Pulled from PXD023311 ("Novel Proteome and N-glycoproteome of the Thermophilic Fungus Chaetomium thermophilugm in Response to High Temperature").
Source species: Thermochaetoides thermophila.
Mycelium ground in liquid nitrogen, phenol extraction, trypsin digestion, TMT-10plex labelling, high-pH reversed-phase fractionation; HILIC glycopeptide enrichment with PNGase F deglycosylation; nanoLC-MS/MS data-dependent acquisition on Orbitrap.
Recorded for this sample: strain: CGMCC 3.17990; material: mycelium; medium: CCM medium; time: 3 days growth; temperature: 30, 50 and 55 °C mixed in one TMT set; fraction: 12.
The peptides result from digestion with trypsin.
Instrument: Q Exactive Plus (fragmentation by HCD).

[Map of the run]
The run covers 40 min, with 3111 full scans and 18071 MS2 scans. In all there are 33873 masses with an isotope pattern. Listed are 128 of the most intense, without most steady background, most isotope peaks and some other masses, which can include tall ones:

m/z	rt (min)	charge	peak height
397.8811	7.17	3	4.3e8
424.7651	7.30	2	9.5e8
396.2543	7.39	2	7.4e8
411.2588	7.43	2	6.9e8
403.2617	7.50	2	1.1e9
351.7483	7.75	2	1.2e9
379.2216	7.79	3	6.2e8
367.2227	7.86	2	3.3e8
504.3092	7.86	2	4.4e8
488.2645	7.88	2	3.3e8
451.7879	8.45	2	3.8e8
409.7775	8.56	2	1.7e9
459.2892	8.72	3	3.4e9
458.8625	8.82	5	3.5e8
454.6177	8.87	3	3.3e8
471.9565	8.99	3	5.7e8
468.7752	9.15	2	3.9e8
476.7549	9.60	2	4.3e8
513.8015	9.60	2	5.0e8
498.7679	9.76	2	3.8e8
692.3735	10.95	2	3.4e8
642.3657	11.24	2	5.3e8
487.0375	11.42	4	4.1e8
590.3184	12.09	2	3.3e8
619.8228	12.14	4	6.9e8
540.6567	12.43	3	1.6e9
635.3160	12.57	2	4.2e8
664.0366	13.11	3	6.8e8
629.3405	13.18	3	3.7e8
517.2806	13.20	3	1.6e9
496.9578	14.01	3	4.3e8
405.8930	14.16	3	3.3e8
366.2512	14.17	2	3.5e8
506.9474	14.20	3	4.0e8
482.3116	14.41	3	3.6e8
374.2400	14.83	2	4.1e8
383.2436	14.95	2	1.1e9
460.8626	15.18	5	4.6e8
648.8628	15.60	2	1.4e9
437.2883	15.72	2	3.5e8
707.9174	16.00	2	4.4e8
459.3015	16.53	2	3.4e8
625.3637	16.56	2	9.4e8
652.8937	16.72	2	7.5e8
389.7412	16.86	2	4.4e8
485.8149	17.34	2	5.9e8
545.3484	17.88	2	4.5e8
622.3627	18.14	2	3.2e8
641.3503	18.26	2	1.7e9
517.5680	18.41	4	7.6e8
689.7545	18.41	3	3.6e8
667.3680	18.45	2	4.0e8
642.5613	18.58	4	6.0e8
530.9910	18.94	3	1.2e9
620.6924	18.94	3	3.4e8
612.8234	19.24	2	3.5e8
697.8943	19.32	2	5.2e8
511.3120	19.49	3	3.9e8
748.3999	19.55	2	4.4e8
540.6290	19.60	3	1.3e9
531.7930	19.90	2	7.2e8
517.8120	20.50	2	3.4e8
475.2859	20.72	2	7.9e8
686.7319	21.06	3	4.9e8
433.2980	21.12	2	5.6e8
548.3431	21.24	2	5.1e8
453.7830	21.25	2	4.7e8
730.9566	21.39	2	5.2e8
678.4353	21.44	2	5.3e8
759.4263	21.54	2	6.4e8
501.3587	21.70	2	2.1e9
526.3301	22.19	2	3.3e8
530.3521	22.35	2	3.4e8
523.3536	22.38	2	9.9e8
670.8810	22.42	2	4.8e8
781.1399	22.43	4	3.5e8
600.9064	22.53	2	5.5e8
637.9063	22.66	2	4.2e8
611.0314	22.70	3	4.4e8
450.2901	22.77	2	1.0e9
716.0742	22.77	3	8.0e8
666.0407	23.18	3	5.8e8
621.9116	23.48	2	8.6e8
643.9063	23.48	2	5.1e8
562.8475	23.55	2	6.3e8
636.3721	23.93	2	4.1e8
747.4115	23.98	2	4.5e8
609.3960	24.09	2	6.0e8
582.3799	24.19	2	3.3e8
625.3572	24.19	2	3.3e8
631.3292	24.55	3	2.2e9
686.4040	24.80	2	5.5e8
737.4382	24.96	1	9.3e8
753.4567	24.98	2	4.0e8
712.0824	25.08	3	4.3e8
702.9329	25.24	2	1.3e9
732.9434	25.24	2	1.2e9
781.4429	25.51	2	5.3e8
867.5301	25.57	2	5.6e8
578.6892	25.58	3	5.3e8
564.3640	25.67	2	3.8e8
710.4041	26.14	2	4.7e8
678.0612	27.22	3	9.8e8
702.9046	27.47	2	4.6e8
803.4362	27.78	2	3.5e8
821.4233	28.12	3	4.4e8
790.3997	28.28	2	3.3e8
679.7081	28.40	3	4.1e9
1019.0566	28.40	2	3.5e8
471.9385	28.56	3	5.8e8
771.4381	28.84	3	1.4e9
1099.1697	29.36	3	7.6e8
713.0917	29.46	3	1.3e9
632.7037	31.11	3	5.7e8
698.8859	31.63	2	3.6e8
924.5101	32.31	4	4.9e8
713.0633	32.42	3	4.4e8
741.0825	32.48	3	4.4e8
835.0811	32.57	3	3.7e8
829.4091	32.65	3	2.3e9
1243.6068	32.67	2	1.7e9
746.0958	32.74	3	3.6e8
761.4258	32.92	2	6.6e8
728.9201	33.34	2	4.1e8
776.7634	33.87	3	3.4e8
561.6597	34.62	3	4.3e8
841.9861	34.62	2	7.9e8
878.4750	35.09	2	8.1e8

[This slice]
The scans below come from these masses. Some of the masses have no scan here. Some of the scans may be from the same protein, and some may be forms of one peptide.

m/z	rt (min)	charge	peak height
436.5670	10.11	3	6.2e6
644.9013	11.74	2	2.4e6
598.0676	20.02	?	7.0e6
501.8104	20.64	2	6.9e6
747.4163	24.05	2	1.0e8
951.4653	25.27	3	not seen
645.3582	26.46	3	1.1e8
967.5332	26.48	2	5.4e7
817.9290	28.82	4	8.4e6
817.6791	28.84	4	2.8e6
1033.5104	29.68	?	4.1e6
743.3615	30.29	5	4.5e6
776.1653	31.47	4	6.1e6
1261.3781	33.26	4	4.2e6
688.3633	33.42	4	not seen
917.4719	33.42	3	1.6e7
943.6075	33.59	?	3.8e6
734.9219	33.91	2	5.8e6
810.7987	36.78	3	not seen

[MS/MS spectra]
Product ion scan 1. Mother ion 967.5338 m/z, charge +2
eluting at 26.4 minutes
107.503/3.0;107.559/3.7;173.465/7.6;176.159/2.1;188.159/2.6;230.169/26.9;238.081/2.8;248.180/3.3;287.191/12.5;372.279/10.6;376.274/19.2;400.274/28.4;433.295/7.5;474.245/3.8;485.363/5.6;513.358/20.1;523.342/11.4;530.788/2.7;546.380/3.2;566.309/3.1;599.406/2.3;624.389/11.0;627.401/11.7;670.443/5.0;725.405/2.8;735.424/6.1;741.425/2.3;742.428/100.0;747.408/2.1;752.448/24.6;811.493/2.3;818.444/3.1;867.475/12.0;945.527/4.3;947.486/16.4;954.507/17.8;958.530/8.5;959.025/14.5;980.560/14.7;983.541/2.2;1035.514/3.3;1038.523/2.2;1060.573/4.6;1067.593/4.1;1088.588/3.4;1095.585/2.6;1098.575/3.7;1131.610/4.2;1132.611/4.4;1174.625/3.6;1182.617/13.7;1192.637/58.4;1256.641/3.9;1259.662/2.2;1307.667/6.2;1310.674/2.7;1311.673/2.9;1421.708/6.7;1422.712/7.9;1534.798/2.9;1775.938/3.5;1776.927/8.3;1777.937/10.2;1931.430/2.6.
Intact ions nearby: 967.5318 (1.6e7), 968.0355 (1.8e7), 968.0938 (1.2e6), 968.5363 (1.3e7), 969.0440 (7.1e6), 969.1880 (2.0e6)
Interpreted peaks: 376.274 is y1 +K(tmt), 523.342 is y2 +F, 624.389 is y3 +T, 752.448 is y4 +Q, 867.475 is y5 +D, 980.560 is y6 +I, 1095.585 is y7 +D, 1192.637 is y8 +P, 1307.667 is y9 +D, 1421.708 is y10 +N, 1534.798 is y11 +I, 287.191 is b1 +(tmt)-G, 400.274 is b2 +L, 513.358 is b3 +I, 627.401 is b4 +N, 742.428 is b5 +D, 954.507 is b7 +PD, 1067.593 is b8 +I, 1182.617 is b9 +D, 1310.674 is b10 +Q, 735.424 is y4-NH3, 1174.625 is y8-H2O, 725.405 is b5-NH3, 372.279 is a2, 485.363 is a3, 599.406 is a4, 958.530 is p-H2O^2, 959.025 is p-NH3^2, 230.169 is tag ion, 1311.673 is b10 isotope, 1422.712 is y10 isotope
Likeliest peptide: (tmt)-GLINDPDIDQTFK(tmt), 0.99
Protein: Phospho-2-dehydro-3-deoxyheptonate aldolase (CTHT_0044960, G0S988, Chaetomium thermophilum)

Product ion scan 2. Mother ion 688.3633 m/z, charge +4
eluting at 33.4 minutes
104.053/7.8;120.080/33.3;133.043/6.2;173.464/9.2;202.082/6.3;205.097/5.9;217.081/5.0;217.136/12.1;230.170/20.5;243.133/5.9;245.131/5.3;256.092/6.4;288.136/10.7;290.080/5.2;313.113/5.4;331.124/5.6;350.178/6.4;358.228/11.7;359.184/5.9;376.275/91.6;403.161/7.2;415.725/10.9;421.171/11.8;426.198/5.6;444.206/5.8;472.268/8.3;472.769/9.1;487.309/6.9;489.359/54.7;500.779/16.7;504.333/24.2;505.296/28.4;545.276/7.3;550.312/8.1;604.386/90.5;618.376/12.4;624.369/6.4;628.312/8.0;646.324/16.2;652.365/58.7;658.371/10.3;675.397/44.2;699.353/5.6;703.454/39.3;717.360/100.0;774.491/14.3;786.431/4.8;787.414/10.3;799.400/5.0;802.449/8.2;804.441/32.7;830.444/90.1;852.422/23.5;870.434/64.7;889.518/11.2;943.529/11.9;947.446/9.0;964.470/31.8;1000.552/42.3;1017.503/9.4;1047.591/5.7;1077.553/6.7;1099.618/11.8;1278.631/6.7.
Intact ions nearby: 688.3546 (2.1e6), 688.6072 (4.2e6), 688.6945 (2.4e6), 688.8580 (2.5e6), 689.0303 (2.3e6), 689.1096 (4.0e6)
Interpreted peaks: 376.275 is y1 +K(tmt), 504.333 is y2 +Q, 618.376 is y3 +N, 675.397 is y4 +G, 804.441 is y5 +E, 964.470 is y6 +C(cam), 1077.553 is y7 +L, 1278.631 is y9 +SN, 545.276 is b3 +(tmt)-EGE, 646.324 is b4 +T, 717.360 is b5 +A, 830.444 is b6 +I, 943.529 is b7 +I, 1000.552 is b8 +G, 1099.618 is b9 +V, 487.309 is y2-NH3, 658.371 is y4-NH3, 786.431 is y5-H2O, 787.414 is y5-NH3, 947.446 is y6-NH3, 628.312 is b4-H2O, 699.353 is b5-H2O, 802.449 is a6, 202.082 is int SN, 217.081 is int ES, 217.136 is int MI-CO, 243.133 is int IE, 245.131 is int MI, 288.136 is int GVM, 290.080 is int C(cam)E, 313.113 is int ESN-H2O, 331.124 is int ESN, 403.161 is int LC(cam)E, 444.206 is int IESN, 104.053 is immonium M, 133.043 is immonium C(cam), 230.170 is tag ion
Likeliest peptide: (tmt)-EGETAIIGVMIESNLC(cam)EGNQK(tmt), 0.90
Protein: Phospho-2-dehydro-3-deoxyheptonate aldolase (CTHT_0044960, G0S988, Chaetomium thermophilum)

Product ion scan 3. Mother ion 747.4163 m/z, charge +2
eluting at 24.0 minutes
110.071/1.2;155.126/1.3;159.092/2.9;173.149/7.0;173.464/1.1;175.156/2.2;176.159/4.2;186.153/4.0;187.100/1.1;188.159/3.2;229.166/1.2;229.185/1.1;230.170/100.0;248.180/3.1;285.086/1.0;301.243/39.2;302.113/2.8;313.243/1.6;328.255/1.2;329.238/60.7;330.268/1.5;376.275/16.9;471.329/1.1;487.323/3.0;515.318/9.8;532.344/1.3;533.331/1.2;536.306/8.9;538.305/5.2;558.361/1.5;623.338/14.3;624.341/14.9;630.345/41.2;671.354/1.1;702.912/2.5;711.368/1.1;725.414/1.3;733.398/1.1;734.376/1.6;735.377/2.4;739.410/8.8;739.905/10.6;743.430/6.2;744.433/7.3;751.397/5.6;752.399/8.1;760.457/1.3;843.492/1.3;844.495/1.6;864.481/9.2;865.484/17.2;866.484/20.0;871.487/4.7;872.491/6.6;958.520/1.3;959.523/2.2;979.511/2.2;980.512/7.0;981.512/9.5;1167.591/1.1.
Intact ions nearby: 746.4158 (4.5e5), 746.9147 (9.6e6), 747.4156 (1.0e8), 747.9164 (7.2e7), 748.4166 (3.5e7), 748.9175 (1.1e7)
Interpreted peaks: 376.275 is y1 +K(tmt), 536.306 is y2 +C(cam), 623.338 is y3 +S, 751.397 is y4 +Q, 864.481 is y5 +L, 979.511 is y6 +D, 329.238 is b1 +(tmt)-V, 515.318 is b2 +W, 630.345 is b3 +D, 743.430 is b4 +L, 871.487 is b5 +Q, 958.520 is b6 +S, 734.376 is y4-NH3, 725.414 is b4-H2O, 301.243 is a1, 487.323 is a2, 843.492 is a5, 302.113 is int WD, 159.092 is immonium W, 230.170 is tag ion
Likeliest peptide: (tmt)-VWDLQSC(cam)K(tmt), 0.90
Protein: Putative guanine nucleotide-binding protein (CTHT_0047160, G0S9U0, Chaetomium thermophilum)

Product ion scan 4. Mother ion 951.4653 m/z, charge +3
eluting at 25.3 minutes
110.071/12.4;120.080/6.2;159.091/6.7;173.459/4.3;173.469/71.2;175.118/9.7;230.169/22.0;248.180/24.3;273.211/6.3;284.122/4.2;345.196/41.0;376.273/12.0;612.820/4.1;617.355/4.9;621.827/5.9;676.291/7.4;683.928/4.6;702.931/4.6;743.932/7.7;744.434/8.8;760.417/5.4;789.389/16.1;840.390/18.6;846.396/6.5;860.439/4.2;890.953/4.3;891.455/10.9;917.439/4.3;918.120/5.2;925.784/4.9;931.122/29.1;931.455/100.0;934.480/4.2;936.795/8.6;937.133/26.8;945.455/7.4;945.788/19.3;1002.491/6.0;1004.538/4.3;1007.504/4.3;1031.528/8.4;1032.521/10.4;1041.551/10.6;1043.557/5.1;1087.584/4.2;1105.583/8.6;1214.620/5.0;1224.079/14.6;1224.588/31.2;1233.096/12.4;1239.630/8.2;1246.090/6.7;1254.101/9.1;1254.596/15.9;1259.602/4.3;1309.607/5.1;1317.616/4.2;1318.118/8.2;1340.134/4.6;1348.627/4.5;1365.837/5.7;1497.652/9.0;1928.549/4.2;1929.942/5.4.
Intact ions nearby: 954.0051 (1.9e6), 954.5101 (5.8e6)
Interpreted peaks: 175.118 is y1 +R, 840.390 is y7, 1497.652 is y14, 760.417 is b6, 891.455 is b7 +M, 1004.538 is b8 +I, 1105.583 is b9 +T, 621.827 is b10^2 +H, 1224.079 is y23-H2O^2, 1087.584 is b9-H2O, 612.820 is b10-H2O^2, 945.455 is p-H2O^3, 945.788 is p-NH3^3, 284.122 is int ADP, 110.071 is immonium H, 120.080 is immonium F, 230.169 is tag ion, 1224.588 is y23-H2O^2 isotope
Likeliest peptide: (tmt)-TGPFAGMITHLGPSTEADPNQDNPR, 0.90
Protein: Tyrosinase copper-binding domain-containing protein (CTHT_0018720, G0S2W4, Chaetomium thermophilum)

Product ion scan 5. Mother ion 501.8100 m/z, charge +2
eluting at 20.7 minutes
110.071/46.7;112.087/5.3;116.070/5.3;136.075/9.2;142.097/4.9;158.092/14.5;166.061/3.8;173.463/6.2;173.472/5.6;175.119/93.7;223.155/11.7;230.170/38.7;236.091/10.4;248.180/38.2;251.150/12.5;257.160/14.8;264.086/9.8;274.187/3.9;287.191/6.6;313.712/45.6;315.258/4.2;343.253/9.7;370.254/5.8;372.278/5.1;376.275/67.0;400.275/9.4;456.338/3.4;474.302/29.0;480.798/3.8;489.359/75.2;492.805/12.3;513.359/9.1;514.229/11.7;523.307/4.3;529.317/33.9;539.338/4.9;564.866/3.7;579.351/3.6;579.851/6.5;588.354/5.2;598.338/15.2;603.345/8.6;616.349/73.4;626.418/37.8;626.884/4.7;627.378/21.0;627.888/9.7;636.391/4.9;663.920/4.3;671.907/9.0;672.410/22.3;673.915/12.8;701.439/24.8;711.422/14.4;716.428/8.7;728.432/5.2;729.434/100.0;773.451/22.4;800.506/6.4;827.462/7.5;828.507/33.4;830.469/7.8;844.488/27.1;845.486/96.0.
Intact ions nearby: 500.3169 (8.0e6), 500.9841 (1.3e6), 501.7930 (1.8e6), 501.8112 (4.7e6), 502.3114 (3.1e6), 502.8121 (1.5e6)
Interpreted peaks: 175.119 is y1 +R, 274.187 is y2 +V, 474.302 is y4 +SL, 603.345 is y5 +E, 716.428 is y6 +L, 287.191 is b1 +(tmt)-G, 400.275 is b2 +L, 529.317 is b3 +E, 616.349 is b4 +S, 729.434 is b5 +L, 828.507 is b6 +V, 158.092 is y1-NH3, 257.160 is y2-NH3, 598.338 is b4-H2O, 711.422 is b5-H2O, 372.278 is a2, 588.354 is a4, 701.439 is a5, 800.506 is a6, 492.805 is p-H2O^2, 112.087 is immonium R-NH3, 230.170 is tag ion
Likeliest peptide: (tmt)-GLESLVR, 0.99
Protein: TOG domain-containing protein (CTHT_0033610, G0S5U1, Chaetomium thermophilum)

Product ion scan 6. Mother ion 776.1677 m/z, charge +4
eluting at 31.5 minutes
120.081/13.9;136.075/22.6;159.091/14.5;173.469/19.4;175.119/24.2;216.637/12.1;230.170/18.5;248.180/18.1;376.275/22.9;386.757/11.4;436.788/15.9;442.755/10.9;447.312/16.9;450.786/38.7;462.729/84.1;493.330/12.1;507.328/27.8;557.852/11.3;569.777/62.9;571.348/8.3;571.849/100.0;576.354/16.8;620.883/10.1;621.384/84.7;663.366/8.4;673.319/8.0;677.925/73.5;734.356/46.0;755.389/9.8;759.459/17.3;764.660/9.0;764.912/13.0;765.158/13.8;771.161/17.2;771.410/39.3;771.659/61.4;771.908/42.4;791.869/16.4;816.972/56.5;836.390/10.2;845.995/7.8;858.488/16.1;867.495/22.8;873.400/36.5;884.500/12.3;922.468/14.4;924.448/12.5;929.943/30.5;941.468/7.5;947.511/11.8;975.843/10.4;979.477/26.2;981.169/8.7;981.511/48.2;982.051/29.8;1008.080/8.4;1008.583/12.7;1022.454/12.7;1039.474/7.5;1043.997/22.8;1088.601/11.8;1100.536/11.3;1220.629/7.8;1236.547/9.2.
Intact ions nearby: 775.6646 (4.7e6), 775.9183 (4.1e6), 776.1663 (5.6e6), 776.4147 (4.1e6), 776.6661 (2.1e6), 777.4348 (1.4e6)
Interpreted peaks: 175.119 is y1 +R, 216.637 is y3^2 +TR, 924.448 is y7, 462.729 is y7^2, 1039.474 is y8 +D, 569.777 is y9^2 +V, 734.356 is y12^2 +TID, 791.869 is y13^2 +D, 873.400 is y14^2 +Y, 929.943 is y15^2 +L, 979.477 is y16^2 +V, 1043.997 is y17^2 +E, 1100.536 is y18^2 +L, 386.757 is b3^2 +(tmt)-K(tmt)AN, 450.786 is b4^2 +Q, 507.328 is b5^2 +L, 571.849 is b6^2 +E, 621.384 is b7^2 +V, 677.925 is b8^2 +L, 759.459 is b9^2 +Y, 816.972 is b10^2 +D, 867.495 is b11^2 +T, 1088.601 is b15^2, 975.843 is b21^3, 673.319 is y5-NH3, 836.390 is y6-NH3, 1022.454 is y8-NH3, 1236.547 is y10-NH3, 858.488 is b11-H2O^2, 771.161 is p-H2O^4, 771.410 is p-NH3^4, 136.075 is immonium Y, 230.170 is tag ion, 771.659 is p-NH3^4 isotope, 771.908 is p-NH3^4 2nd isotope
Likeliest peptide: (tmt)-K(tmt)ANQLEVLYDTIDVDAYEETRR at M+2, 0.99
Protein: CRAL-TRIO domain-containing protein (CTHT_0037480, G0S7Y8, Chaetomium thermophilum)

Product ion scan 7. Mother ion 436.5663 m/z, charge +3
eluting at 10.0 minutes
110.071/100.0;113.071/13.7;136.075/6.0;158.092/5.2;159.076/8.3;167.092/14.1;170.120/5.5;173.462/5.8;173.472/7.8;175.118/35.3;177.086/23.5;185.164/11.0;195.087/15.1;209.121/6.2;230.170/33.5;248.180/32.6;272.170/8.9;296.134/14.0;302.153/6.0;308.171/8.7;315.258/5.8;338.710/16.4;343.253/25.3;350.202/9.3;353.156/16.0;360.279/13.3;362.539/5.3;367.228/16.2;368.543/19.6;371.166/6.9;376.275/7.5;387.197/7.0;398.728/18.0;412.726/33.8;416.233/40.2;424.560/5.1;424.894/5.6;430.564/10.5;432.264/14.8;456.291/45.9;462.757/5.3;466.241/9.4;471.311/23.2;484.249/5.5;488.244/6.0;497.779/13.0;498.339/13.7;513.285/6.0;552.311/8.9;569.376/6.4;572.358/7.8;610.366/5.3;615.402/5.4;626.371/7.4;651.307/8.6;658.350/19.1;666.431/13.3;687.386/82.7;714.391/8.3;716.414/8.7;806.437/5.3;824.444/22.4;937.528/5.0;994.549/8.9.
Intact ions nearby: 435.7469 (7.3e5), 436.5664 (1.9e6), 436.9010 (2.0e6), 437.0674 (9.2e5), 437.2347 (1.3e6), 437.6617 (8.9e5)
Interpreted peaks: 177.086 is y2 +TG, 371.166 is y4 +GH, 484.249 is y5 +I, 343.253 is b1 +(tmt)-L, 471.311 is b2 +Q, 572.358 is b3 +T, 687.386 is b4 +D, 824.444 is b5 +H, 412.726 is b5^2, 937.528 is b6 +I, 994.549 is b7 +G, 497.779 is b7^2, 159.076 is y2-H2O, 296.134 is y3-H2O, 353.156 is y4-H2O, 466.241 is y5-H2O, 302.153 is y6-H2O^2, 806.437 is b5-H2O, 315.258 is a1, 430.564 is p-H2O^3, 167.092 is int GH-CO, 195.087 is int GH, 308.171 is int HIG, 110.071 is immonium H, 230.170 is tag ion
Likeliest peptide: (tmt)-LQTDHIGHTG, 0.99
Protein: Putative guanine nucleotide-binding protein (CTHT_0047160, G0S9U0, Chaetomium thermophilum)

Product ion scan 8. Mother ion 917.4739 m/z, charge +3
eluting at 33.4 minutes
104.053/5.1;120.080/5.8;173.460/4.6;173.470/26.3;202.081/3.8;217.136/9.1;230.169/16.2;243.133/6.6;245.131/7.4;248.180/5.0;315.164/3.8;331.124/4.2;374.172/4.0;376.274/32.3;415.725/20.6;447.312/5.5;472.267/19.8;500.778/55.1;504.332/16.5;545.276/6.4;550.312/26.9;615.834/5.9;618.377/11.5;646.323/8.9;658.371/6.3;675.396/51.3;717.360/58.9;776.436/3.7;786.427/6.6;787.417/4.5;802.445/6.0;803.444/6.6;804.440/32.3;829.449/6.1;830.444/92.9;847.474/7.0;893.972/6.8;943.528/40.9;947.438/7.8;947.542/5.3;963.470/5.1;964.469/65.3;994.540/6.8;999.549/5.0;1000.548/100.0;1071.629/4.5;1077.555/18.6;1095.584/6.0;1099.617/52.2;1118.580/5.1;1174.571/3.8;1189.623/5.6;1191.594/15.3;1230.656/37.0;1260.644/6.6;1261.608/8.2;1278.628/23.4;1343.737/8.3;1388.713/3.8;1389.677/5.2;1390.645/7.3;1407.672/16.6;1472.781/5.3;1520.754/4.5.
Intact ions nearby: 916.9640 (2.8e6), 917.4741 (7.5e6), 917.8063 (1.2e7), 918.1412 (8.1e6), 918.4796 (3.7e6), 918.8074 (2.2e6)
Same neutral mass as scan 2, at another charge and at about the same time. Shared peaks include that scan's y1, y2, y3, y4, y5, y6, y7 and y9.
Interpreted peaks: 376.274 is y1 +K(tmt), 504.332 is y2 +Q, 618.377 is y3 +N, 675.396 is y4 +G, 804.440 is y5 +E, 964.469 is y6 +C(cam), 1077.555 is y7 +L, 1191.594 is y8 +N, 1278.628 is y9 +S, 1407.672 is y10 +E, 1520.754 is y11 +I, 545.276 is b3 +(tmt)-EGE, 646.323 is b4 +T, 717.360 is b5 +A, 830.444 is b6 +I, 943.528 is b7 +I, 1000.548 is b8 +G, 1099.617 is b9 +V, 1230.656 is b10 +M, 1343.737 is b11 +I, 1472.781 is b12 +E, 658.371 is y4-NH3, 786.427 is y5-H2O, 787.417 is y5-NH3, 947.438 is y6-NH3, 1174.571 is y8-NH3, 1261.608 is y9-NH3, 1390.645 is y10-NH3, 802.445 is a6, 1071.629 is a9, 202.081 is int SN, 217.136 is int MI-CO, 243.133 is int IE, 245.131 is int MI, 315.164 is int SNL, 331.124 is int ESN, 374.172 is int MIE, 104.053 is immonium M, 230.169 is tag ion
Likeliest peptide: (tmt)-EGETAIIGVMIESNLC(cam)EGNQK(tmt), 0.98
Protein: Phospho-2-dehydro-3-deoxyheptonate aldolase (CTHT_0044960, G0S988, Chaetomium thermophilum)
Likely also present: (tmt)-SATSVTAFTPGIQAASTWDVELIR [z=3] - 776.436 is b6, 847.474 is b7, 994.540 is b8, 1095.584 is b9, 1118.580 is y9, 1189.623 is y10, 1388.713 is y12

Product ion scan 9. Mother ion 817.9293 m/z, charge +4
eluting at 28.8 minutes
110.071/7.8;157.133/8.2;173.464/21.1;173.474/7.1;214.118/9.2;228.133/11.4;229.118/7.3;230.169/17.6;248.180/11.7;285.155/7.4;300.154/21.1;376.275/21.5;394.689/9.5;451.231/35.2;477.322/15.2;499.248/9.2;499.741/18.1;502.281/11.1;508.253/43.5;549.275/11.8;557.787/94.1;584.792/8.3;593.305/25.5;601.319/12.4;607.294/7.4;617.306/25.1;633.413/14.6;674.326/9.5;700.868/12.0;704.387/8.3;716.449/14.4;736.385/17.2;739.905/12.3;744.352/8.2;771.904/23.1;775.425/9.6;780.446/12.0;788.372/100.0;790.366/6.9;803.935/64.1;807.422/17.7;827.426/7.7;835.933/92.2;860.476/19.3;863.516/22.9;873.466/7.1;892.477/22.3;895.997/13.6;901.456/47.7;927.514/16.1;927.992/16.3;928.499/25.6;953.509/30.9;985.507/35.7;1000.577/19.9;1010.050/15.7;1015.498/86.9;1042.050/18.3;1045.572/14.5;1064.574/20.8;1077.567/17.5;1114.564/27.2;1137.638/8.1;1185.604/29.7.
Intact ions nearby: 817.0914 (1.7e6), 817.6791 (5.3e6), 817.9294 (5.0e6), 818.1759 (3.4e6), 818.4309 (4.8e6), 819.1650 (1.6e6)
Interpreted peaks: 376.275 is y1 +K(tmt), 477.322 is y2 +T, 633.413 is y4 +GV, 780.446 is y5 +M(ox), 927.514 is y6 +F, 1064.574 is y7 +H, 601.319 is y8^2 +H, 700.868 is y10^2 +AQ, 736.385 is y11^2 +A, 771.904 is y12^2 +A, 807.422 is y13^2 +A, 835.933 is y14^2 +G, 892.477 is y15^2 +I, 927.992 is y16^2 +A, 985.507 is y17^2 +D, 1042.050 is y18^2 +I, 1077.567 is y19^2 +A, 502.281 is b3 +(tmt)-NGT, 617.306 is b4 +D, 674.326 is b5 +G, 788.372 is b6 +N, 901.456 is b7 +L, 1015.498 is b8 +N, 1114.564 is b9 +V, 1185.604 is b10 +A, 716.449 is y5-CH4SO, 863.516 is y6-CH4SO, 1000.577 is y7-CH4SO, 1137.638 is y8-CH4SO, 704.387 is y11-CH4SO^2, 739.905 is y12-CH4SO^2, 775.425 is y13-CH4SO^2, 803.935 is y14-CH4SO^2, 827.426 is y14-NH3^2, 860.476 is y15-CH4SO^2, 895.997 is y16-CH4SO^2, 953.509 is y17-CH4SO^2, 1010.050 is y18-CH4SO^2, 1045.572 is y19-CH4SO^2, 873.466 is a7, 214.118 is int NV, 228.133 is int NL, 229.118 is int ID, 285.155 is int GNL, 300.154 is int AID, 110.071 is immonium H, 230.169 is tag ion, 928.499 is y16^2 isotope
Likeliest peptide: (tmt)-NGTDGNLNVAIDAIGAAAAQHHFM(ox)GVTK(tmt) at M+1, 0.99
Protein: Phospho-2-dehydro-3-deoxyheptonate aldolase (CTHT_0044960, G0S988, Chaetomium thermophilum)

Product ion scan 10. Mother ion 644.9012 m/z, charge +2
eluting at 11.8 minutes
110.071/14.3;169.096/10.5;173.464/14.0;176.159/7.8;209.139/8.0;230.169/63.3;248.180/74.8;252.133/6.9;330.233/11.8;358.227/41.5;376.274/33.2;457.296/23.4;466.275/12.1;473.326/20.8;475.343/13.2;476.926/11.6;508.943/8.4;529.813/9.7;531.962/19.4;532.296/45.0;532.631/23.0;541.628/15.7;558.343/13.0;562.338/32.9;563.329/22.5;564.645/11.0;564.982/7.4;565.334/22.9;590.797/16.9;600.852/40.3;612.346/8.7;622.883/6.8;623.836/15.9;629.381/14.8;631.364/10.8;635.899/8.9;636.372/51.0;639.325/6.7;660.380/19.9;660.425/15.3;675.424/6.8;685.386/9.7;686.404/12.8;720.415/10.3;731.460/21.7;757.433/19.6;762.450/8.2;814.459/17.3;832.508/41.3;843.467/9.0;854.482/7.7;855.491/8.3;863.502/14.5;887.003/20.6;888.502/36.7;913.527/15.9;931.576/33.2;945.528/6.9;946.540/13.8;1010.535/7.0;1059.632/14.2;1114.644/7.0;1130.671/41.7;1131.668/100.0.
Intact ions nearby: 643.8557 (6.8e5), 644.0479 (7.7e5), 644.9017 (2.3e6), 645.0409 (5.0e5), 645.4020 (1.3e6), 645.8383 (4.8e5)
Interpreted peaks: 376.274 is y1 +K(tmt), 475.343 is y2 +V, 660.425 is y4 +GQ, 731.460 is y5 +A, 832.508 is y6 +T, 931.576 is y7 +V, 358.227 is b1 +(tmt)-Q, 457.296 is b2 +V, 558.343 is b3 +T, 629.381 is b4 +A, 686.404 is b5 +G, 814.459 is b6 +Q, 913.527 is b7 +V, 330.233 is a1, 635.899 is p-H2O^2, 230.169 is tag ion
Likeliest peptide: (tmt)-QVTAGQVK(tmt), 0.99
Protein: Phospho-2-dehydro-3-deoxyheptonate aldolase (CTHT_0044960, G0S988, Chaetomium thermophilum)

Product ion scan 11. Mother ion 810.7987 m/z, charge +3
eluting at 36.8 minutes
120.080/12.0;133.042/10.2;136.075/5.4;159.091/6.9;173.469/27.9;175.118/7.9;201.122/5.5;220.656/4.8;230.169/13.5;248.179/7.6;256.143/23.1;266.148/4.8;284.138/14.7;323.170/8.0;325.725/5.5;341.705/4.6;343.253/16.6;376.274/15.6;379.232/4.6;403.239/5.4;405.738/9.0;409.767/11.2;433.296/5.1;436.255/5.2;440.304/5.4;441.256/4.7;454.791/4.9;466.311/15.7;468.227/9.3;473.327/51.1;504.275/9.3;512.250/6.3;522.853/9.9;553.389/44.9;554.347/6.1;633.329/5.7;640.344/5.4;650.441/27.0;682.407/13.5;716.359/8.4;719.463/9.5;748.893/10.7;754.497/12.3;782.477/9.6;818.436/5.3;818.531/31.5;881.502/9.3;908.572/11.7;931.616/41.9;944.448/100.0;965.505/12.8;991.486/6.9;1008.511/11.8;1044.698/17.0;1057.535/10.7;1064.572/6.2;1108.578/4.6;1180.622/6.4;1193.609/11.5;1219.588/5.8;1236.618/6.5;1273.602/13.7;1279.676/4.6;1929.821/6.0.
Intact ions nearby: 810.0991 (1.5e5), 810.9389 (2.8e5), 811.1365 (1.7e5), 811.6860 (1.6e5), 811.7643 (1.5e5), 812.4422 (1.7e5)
Interpreted peaks: 175.118 is y1 +R, 504.275 is y4 +ESL, 716.359 is y6 +PD, 944.448 is y8 +PM, 1057.535 is y9 +I, 1273.602 is y11 +SE, 440.304 is b2 +(tmt)-PL, 553.389 is b3 +I, 650.441 is b4 +P, 818.531 is b6 +PA, 931.616 is b7 +L, 1044.698 is b8 +L, 266.148 is int PPA, 379.232 is int IPPA, 230.169 is tag ion
Likeliest peptide: (tmt)-PLIPPALLISEIPMPDESLR, 0.98
Protein: Phospho-2-dehydro-3-deoxyheptonate aldolase (CTHT_0044960, G0S988, Chaetomium thermophilum)

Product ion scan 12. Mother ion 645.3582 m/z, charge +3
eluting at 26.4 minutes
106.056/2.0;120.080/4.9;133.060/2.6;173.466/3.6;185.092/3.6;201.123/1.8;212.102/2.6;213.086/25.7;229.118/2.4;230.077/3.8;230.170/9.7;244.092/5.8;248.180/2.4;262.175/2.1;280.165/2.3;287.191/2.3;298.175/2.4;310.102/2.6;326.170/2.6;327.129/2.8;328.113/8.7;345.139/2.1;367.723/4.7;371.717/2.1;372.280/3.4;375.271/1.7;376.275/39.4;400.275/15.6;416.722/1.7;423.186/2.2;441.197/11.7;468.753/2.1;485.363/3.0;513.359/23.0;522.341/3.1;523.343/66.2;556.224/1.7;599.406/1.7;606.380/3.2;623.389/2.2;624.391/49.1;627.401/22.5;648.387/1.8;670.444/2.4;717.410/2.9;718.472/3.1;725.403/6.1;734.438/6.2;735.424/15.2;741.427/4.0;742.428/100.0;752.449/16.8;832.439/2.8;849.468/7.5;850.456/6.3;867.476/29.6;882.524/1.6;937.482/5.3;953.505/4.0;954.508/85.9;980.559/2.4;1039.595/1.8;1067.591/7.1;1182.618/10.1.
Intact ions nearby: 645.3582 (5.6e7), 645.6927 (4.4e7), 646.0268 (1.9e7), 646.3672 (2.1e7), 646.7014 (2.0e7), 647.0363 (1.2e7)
Same neutral mass as scan 1, in a different charge state and at about the same time. The peaks in common include scan 1's b8, b9, y1, y2, y3, y4, y5 and y6.
Interpreted peaks: 376.275 is y1 +K(tmt), 523.343 is y2 +F, 262.175 is y2^2, 624.391 is y3 +T, 752.449 is y4 +Q, 867.476 is y5 +D, 980.559 is y6 +I, 287.191 is b1 +(tmt)-G, 400.275 is b2 +L, 513.359 is b3 +I, 627.401 is b4 +N, 742.428 is b5 +D, 954.508 is b7 +PD, 1067.591 is b8 +I, 1182.618 is b9 +D, 606.380 is y3-H2O, 734.438 is y4-H2O, 735.424 is y4-NH3, 367.723 is y4-H2O^2, 849.468 is y5-H2O, 850.456 is y5-NH3, 725.403 is b5-NH3, 937.482 is b7-NH3, 372.280 is a2, 485.363 is a3, 599.406 is a4, 1039.595 is a8, 185.092 is int DP-CO, 201.123 is int DI-CO, 213.086 is int DP, 229.118 is int DI, 230.077 is int ND, 244.092 is int DQ, 326.170 is int PDI, 327.129 is int NDP, 328.113 is int DPD, 345.139 is int DQT, 441.197 is int DPDI, 120.080 is immonium F, 230.170 is tag ion
Likeliest peptide: (tmt)-GLINDPDIDQTFK(tmt), 0.99
Protein: Phospho-2-dehydro-3-deoxyheptonate aldolase (CTHT_0044960, G0S988, Chaetomium thermophilum)

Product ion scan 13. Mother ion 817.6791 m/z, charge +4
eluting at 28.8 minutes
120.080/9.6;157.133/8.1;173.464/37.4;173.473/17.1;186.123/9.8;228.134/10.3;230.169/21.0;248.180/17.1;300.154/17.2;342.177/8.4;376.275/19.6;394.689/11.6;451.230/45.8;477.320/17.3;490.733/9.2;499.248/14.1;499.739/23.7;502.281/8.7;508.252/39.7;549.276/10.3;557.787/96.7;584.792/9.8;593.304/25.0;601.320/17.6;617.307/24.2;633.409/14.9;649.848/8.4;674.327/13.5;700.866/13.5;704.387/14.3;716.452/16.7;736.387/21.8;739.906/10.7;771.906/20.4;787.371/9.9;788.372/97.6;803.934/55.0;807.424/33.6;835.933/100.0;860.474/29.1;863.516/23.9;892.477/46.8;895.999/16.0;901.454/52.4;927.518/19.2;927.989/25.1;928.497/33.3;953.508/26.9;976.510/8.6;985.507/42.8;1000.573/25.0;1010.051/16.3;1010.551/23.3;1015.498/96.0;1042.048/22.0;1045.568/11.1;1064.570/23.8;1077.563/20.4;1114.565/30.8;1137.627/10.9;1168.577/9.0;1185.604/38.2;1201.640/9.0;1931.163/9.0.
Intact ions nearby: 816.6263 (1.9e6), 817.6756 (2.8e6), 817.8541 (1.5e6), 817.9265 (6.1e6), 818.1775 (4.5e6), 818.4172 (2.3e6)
Interpreted peaks: 376.275 is y1 +K(tmt), 477.320 is y2 +T, 633.409 is y4 +GV, 927.518 is y6 +FM(ox), 1064.570 is y7 +H, 1201.640 is y8 +H, 601.320 is y8^2, 700.866 is y10^2 +AQ, 736.387 is y11^2 +A, 771.906 is y12^2 +A, 807.424 is y13^2 +A, 835.933 is y14^2 +G, 892.477 is y15^2 +I, 927.989 is y16^2 +A, 985.507 is y17^2 +D, 1042.048 is y18^2 +I, 1077.563 is y19^2 +A, 502.281 is b3 +(tmt)-NGT, 617.307 is b4 +D, 674.327 is b5 +G, 788.372 is b6 +N, 901.454 is b7 +L, 1015.498 is b8 +N, 1114.565 is b9 +V, 1185.604 is b10 +A, 716.452 is y5-CH4SO, 863.516 is y6-CH4SO, 1000.573 is y7-CH4SO, 1137.627 is y8-CH4SO, 704.387 is y11-CH4SO^2, 739.906 is y12-CH4SO^2, 803.934 is y14-CH4SO^2, 860.474 is y15-CH4SO^2, 895.999 is y16-CH4SO^2, 953.508 is y17-CH4SO^2, 976.510 is y17-H2O^2, 1010.051 is y18-CH4SO^2, 1045.568 is y19-CH4SO^2, 1168.577 is b10-NH3, 228.134 is int NL, 300.154 is int AID, 342.177 is int NLN, 120.080 is immonium F, 230.169 is tag ion, 928.497 is y16^2 isotope, 1010.551 is y18-CH4SO^2 isotope
Likeliest peptide: (tmt)-NGTDGNLNVAIDAIGAAAAQHHFM(ox)GVTK(tmt), 0.99
Protein: Phospho-2-dehydro-3-deoxyheptonate aldolase (CTHT_0044960, G0S988, Chaetomium thermophilum)

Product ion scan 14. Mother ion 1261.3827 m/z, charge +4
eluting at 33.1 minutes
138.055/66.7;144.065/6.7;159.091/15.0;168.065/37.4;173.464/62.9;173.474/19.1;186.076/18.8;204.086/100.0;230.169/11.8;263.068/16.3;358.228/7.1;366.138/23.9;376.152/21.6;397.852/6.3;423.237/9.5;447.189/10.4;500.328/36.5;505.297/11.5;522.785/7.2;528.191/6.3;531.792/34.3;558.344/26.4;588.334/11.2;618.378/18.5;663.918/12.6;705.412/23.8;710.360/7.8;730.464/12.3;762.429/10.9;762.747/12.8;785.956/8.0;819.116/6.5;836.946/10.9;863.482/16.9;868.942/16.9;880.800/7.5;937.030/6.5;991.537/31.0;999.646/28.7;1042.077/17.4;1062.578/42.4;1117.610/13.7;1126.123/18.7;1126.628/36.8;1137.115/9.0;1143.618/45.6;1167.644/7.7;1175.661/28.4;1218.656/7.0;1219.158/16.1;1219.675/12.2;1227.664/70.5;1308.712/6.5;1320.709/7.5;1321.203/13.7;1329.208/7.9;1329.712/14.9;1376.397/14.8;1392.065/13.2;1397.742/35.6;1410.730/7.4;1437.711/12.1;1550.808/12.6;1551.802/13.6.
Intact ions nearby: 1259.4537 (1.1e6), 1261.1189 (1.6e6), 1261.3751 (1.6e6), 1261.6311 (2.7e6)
Interpreted peaks: none made
Likeliest peptide: none found

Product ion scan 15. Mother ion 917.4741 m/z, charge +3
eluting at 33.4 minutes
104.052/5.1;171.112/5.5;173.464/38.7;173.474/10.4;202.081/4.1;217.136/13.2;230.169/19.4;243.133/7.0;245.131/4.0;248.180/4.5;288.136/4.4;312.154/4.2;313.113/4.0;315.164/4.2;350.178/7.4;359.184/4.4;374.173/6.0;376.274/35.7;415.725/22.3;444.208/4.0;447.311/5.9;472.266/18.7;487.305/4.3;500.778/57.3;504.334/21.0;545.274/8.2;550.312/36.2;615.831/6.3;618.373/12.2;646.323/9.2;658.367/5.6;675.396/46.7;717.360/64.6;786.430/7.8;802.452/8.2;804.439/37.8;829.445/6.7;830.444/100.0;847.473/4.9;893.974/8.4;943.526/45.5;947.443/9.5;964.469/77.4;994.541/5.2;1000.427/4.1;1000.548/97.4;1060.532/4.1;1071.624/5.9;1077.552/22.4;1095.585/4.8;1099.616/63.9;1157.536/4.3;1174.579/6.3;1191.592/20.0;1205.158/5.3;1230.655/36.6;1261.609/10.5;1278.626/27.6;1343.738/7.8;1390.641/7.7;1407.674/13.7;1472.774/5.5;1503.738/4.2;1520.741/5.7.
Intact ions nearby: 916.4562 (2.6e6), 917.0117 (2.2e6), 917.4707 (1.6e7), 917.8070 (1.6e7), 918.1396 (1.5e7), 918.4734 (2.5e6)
Same precursor as scan 8 and at about the same time. Shared peaks include that scan's y4, y5, y6, y7, y8, y9, y10 and y11.
Interpreted peaks: 376.274 is y1 +K(tmt), 504.334 is y2 +Q, 618.373 is y3 +N, 675.396 is y4 +G, 804.439 is y5 +E, 964.469 is y6 +C(cam), 1077.552 is y7 +L, 1191.592 is y8 +N, 1278.626 is y9 +S, 1407.674 is y10 +E, 1520.741 is y11 +I, 545.274 is b3 +(tmt)-EGE, 646.323 is b4 +T, 717.360 is b5 +A, 830.444 is b6 +I, 943.526 is b7 +I, 1000.548 is b8 +G, 1099.616 is b9 +V, 1230.655 is b10 +M, 1343.738 is b11 +I, 1472.774 is b12 +E, 487.305 is y2-NH3, 658.367 is y4-NH3, 786.430 is y5-H2O, 947.443 is y6-NH3, 1060.532 is y7-NH3, 1174.579 is y8-NH3, 1261.609 is y9-NH3, 1390.641 is y10-NH3, 1503.738 is y11-NH3, 802.452 is a6, 1071.624 is a9, 171.112 is int IG, 202.081 is int SN, 217.136 is int MI-CO, 243.133 is int IE, 245.131 is int MI, 288.136 is int GVM, 315.164 is int SNL, 374.173 is int MIE, 444.208 is int IESN, 104.052 is immonium M, 230.169 is tag ion
Likeliest peptide: (tmt)-EGETAIIGVMIESNLC(cam)EGNQK(tmt), 0.98
Protein: Phospho-2-dehydro-3-deoxyheptonate aldolase (CTHT_0044960, G0S988, Chaetomium thermophilum)

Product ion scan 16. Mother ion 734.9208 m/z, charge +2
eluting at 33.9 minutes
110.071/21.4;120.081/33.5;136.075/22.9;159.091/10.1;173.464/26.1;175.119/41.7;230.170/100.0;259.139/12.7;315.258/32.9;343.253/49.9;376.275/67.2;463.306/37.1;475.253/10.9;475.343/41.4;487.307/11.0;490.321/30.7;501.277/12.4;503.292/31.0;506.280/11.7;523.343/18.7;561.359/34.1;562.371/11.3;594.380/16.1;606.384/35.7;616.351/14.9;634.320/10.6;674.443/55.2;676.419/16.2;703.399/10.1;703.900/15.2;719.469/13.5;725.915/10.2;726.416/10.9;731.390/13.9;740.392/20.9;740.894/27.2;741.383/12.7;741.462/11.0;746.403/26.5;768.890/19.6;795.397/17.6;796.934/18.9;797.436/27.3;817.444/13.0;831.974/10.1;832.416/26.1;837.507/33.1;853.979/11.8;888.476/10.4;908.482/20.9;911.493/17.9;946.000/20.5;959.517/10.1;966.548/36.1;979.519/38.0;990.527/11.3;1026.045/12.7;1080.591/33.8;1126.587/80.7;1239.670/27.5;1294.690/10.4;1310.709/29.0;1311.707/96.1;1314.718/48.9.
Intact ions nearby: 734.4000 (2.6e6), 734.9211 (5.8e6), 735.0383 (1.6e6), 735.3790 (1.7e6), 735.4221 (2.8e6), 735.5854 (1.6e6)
Interpreted peaks: 175.119 is y1 +R, 503.292 is y4 +NLT, 795.397 is y6 +YE, 908.482 is y7 +L, 979.519 is y8 +A, 1126.587 is y9 +F, 343.253 is b1 +(tmt)-L, 490.321 is b2 +F, 561.359 is b3 +A, 674.443 is b4 +L, 837.507 is b5 +Y, 966.548 is b6 +E, 1080.591 is b7 +N, 259.139 is y2-NH3, 315.258 is a1, 725.915 is p-H2O^2, 120.081 is immonium F, 136.075 is immonium Y, 230.170 is tag ion, 726.416 is p-H2O^2 isotope
Likeliest peptide: (tmt)-LFALYENLTR, 0.99
Protein: CRAL-TRIO domain-containing protein (CTHT_0037480, G0S7Y8, Chaetomium thermophilum)

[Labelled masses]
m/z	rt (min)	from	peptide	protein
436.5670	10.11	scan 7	(tmt)-LQTDHIGHTG	Putative guanine nucleotide-binding protein (G0S9U0)
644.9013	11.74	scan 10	(tmt)-QVTAGQVK(tmt)	Phospho-2-dehydro-3-deoxyheptonate aldolase (G0S988)
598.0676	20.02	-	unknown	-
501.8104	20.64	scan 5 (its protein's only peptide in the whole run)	(tmt)-GLESLVR	TOG domain-containing protein (G0S5U1) (rests on one peptide)
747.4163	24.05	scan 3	(tmt)-VWDLQSC(cam)K(tmt)	Putative guanine nucleotide-binding protein (G0S9U0)
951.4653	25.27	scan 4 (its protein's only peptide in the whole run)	(tmt)-TGPFAGMITHLGPSTEADPNQDNPR	Tyrosinase copper-binding domain-containing protein (G0S2W4) (rests on one peptide)
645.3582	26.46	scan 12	(tmt)-GLINDPDIDQTFK(tmt)	Phospho-2-dehydro-3-deoxyheptonate aldolase (G0S988)
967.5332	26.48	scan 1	(tmt)-GLINDPDIDQTFK(tmt)	Phospho-2-dehydro-3-deoxyheptonate aldolase (G0S988)
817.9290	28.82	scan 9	(tmt)-NGTDGNLNVAIDAIGAAAAQHHFM(ox)GVTK(tmt) at M+1	Phospho-2-dehydro-3-deoxyheptonate aldolase (G0S988)
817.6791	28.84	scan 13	(tmt)-NGTDGNLNVAIDAIGAAAAQHHFM(ox)GVTK(tmt)	Phospho-2-dehydro-3-deoxyheptonate aldolase (G0S988)
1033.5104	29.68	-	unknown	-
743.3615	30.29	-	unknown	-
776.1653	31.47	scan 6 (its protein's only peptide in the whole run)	(tmt)-K(tmt)ANQLEVLYDTIDVDAYEETRR at M+2	CRAL-TRIO domain-containing protein (G0S7Y8) (rests on one peptide)
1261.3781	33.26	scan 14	unknown	-
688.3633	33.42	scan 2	(tmt)-EGETAIIGVMIESNLC(cam)EGNQK(tmt)	Phospho-2-dehydro-3-deoxyheptonate aldolase (G0S988)
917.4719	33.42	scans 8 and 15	(tmt)-EGETAIIGVMIESNLC(cam)EGNQK(tmt)	Phospho-2-dehydro-3-deoxyheptonate aldolase (G0S988)
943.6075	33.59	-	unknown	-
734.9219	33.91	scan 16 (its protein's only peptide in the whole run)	(tmt)-LFALYENLTR	CRAL-TRIO domain-containing protein (G0S7Y8) (rests on one peptide)
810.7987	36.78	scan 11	(tmt)-PLIPPALLISEIPMPDESLR	Phospho-2-dehydro-3-deoxyheptonate aldolase (G0S988)

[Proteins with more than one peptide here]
- Scans 1, 2, 8, 9, 10, 11, 12, 13 and 15: 5 peptides of Phospho-2-dehydro-3-deoxyheptonate aldolase (CTHT_0044960, G0S988, Chaetomium thermophilum). These scans cover residues 21-40, 112-124, 193-220, 298-318 and 359-366 of its 377 residues.
- Scans 3 and 7: 2 peptides of Putative guanine nucleotide-binding protein (CTHT_0047160, G0S9U0, Chaetomium thermophilum). These scans cover residues 176-193 of its 316 residues.
- Scans 6 and 16: 2 peptides of CRAL-TRIO domain-containing protein (CTHT_0037480, G0S7Y8, Chaetomium thermophilum). These scans cover residues 87-108 and 165-174 of its 429 residues.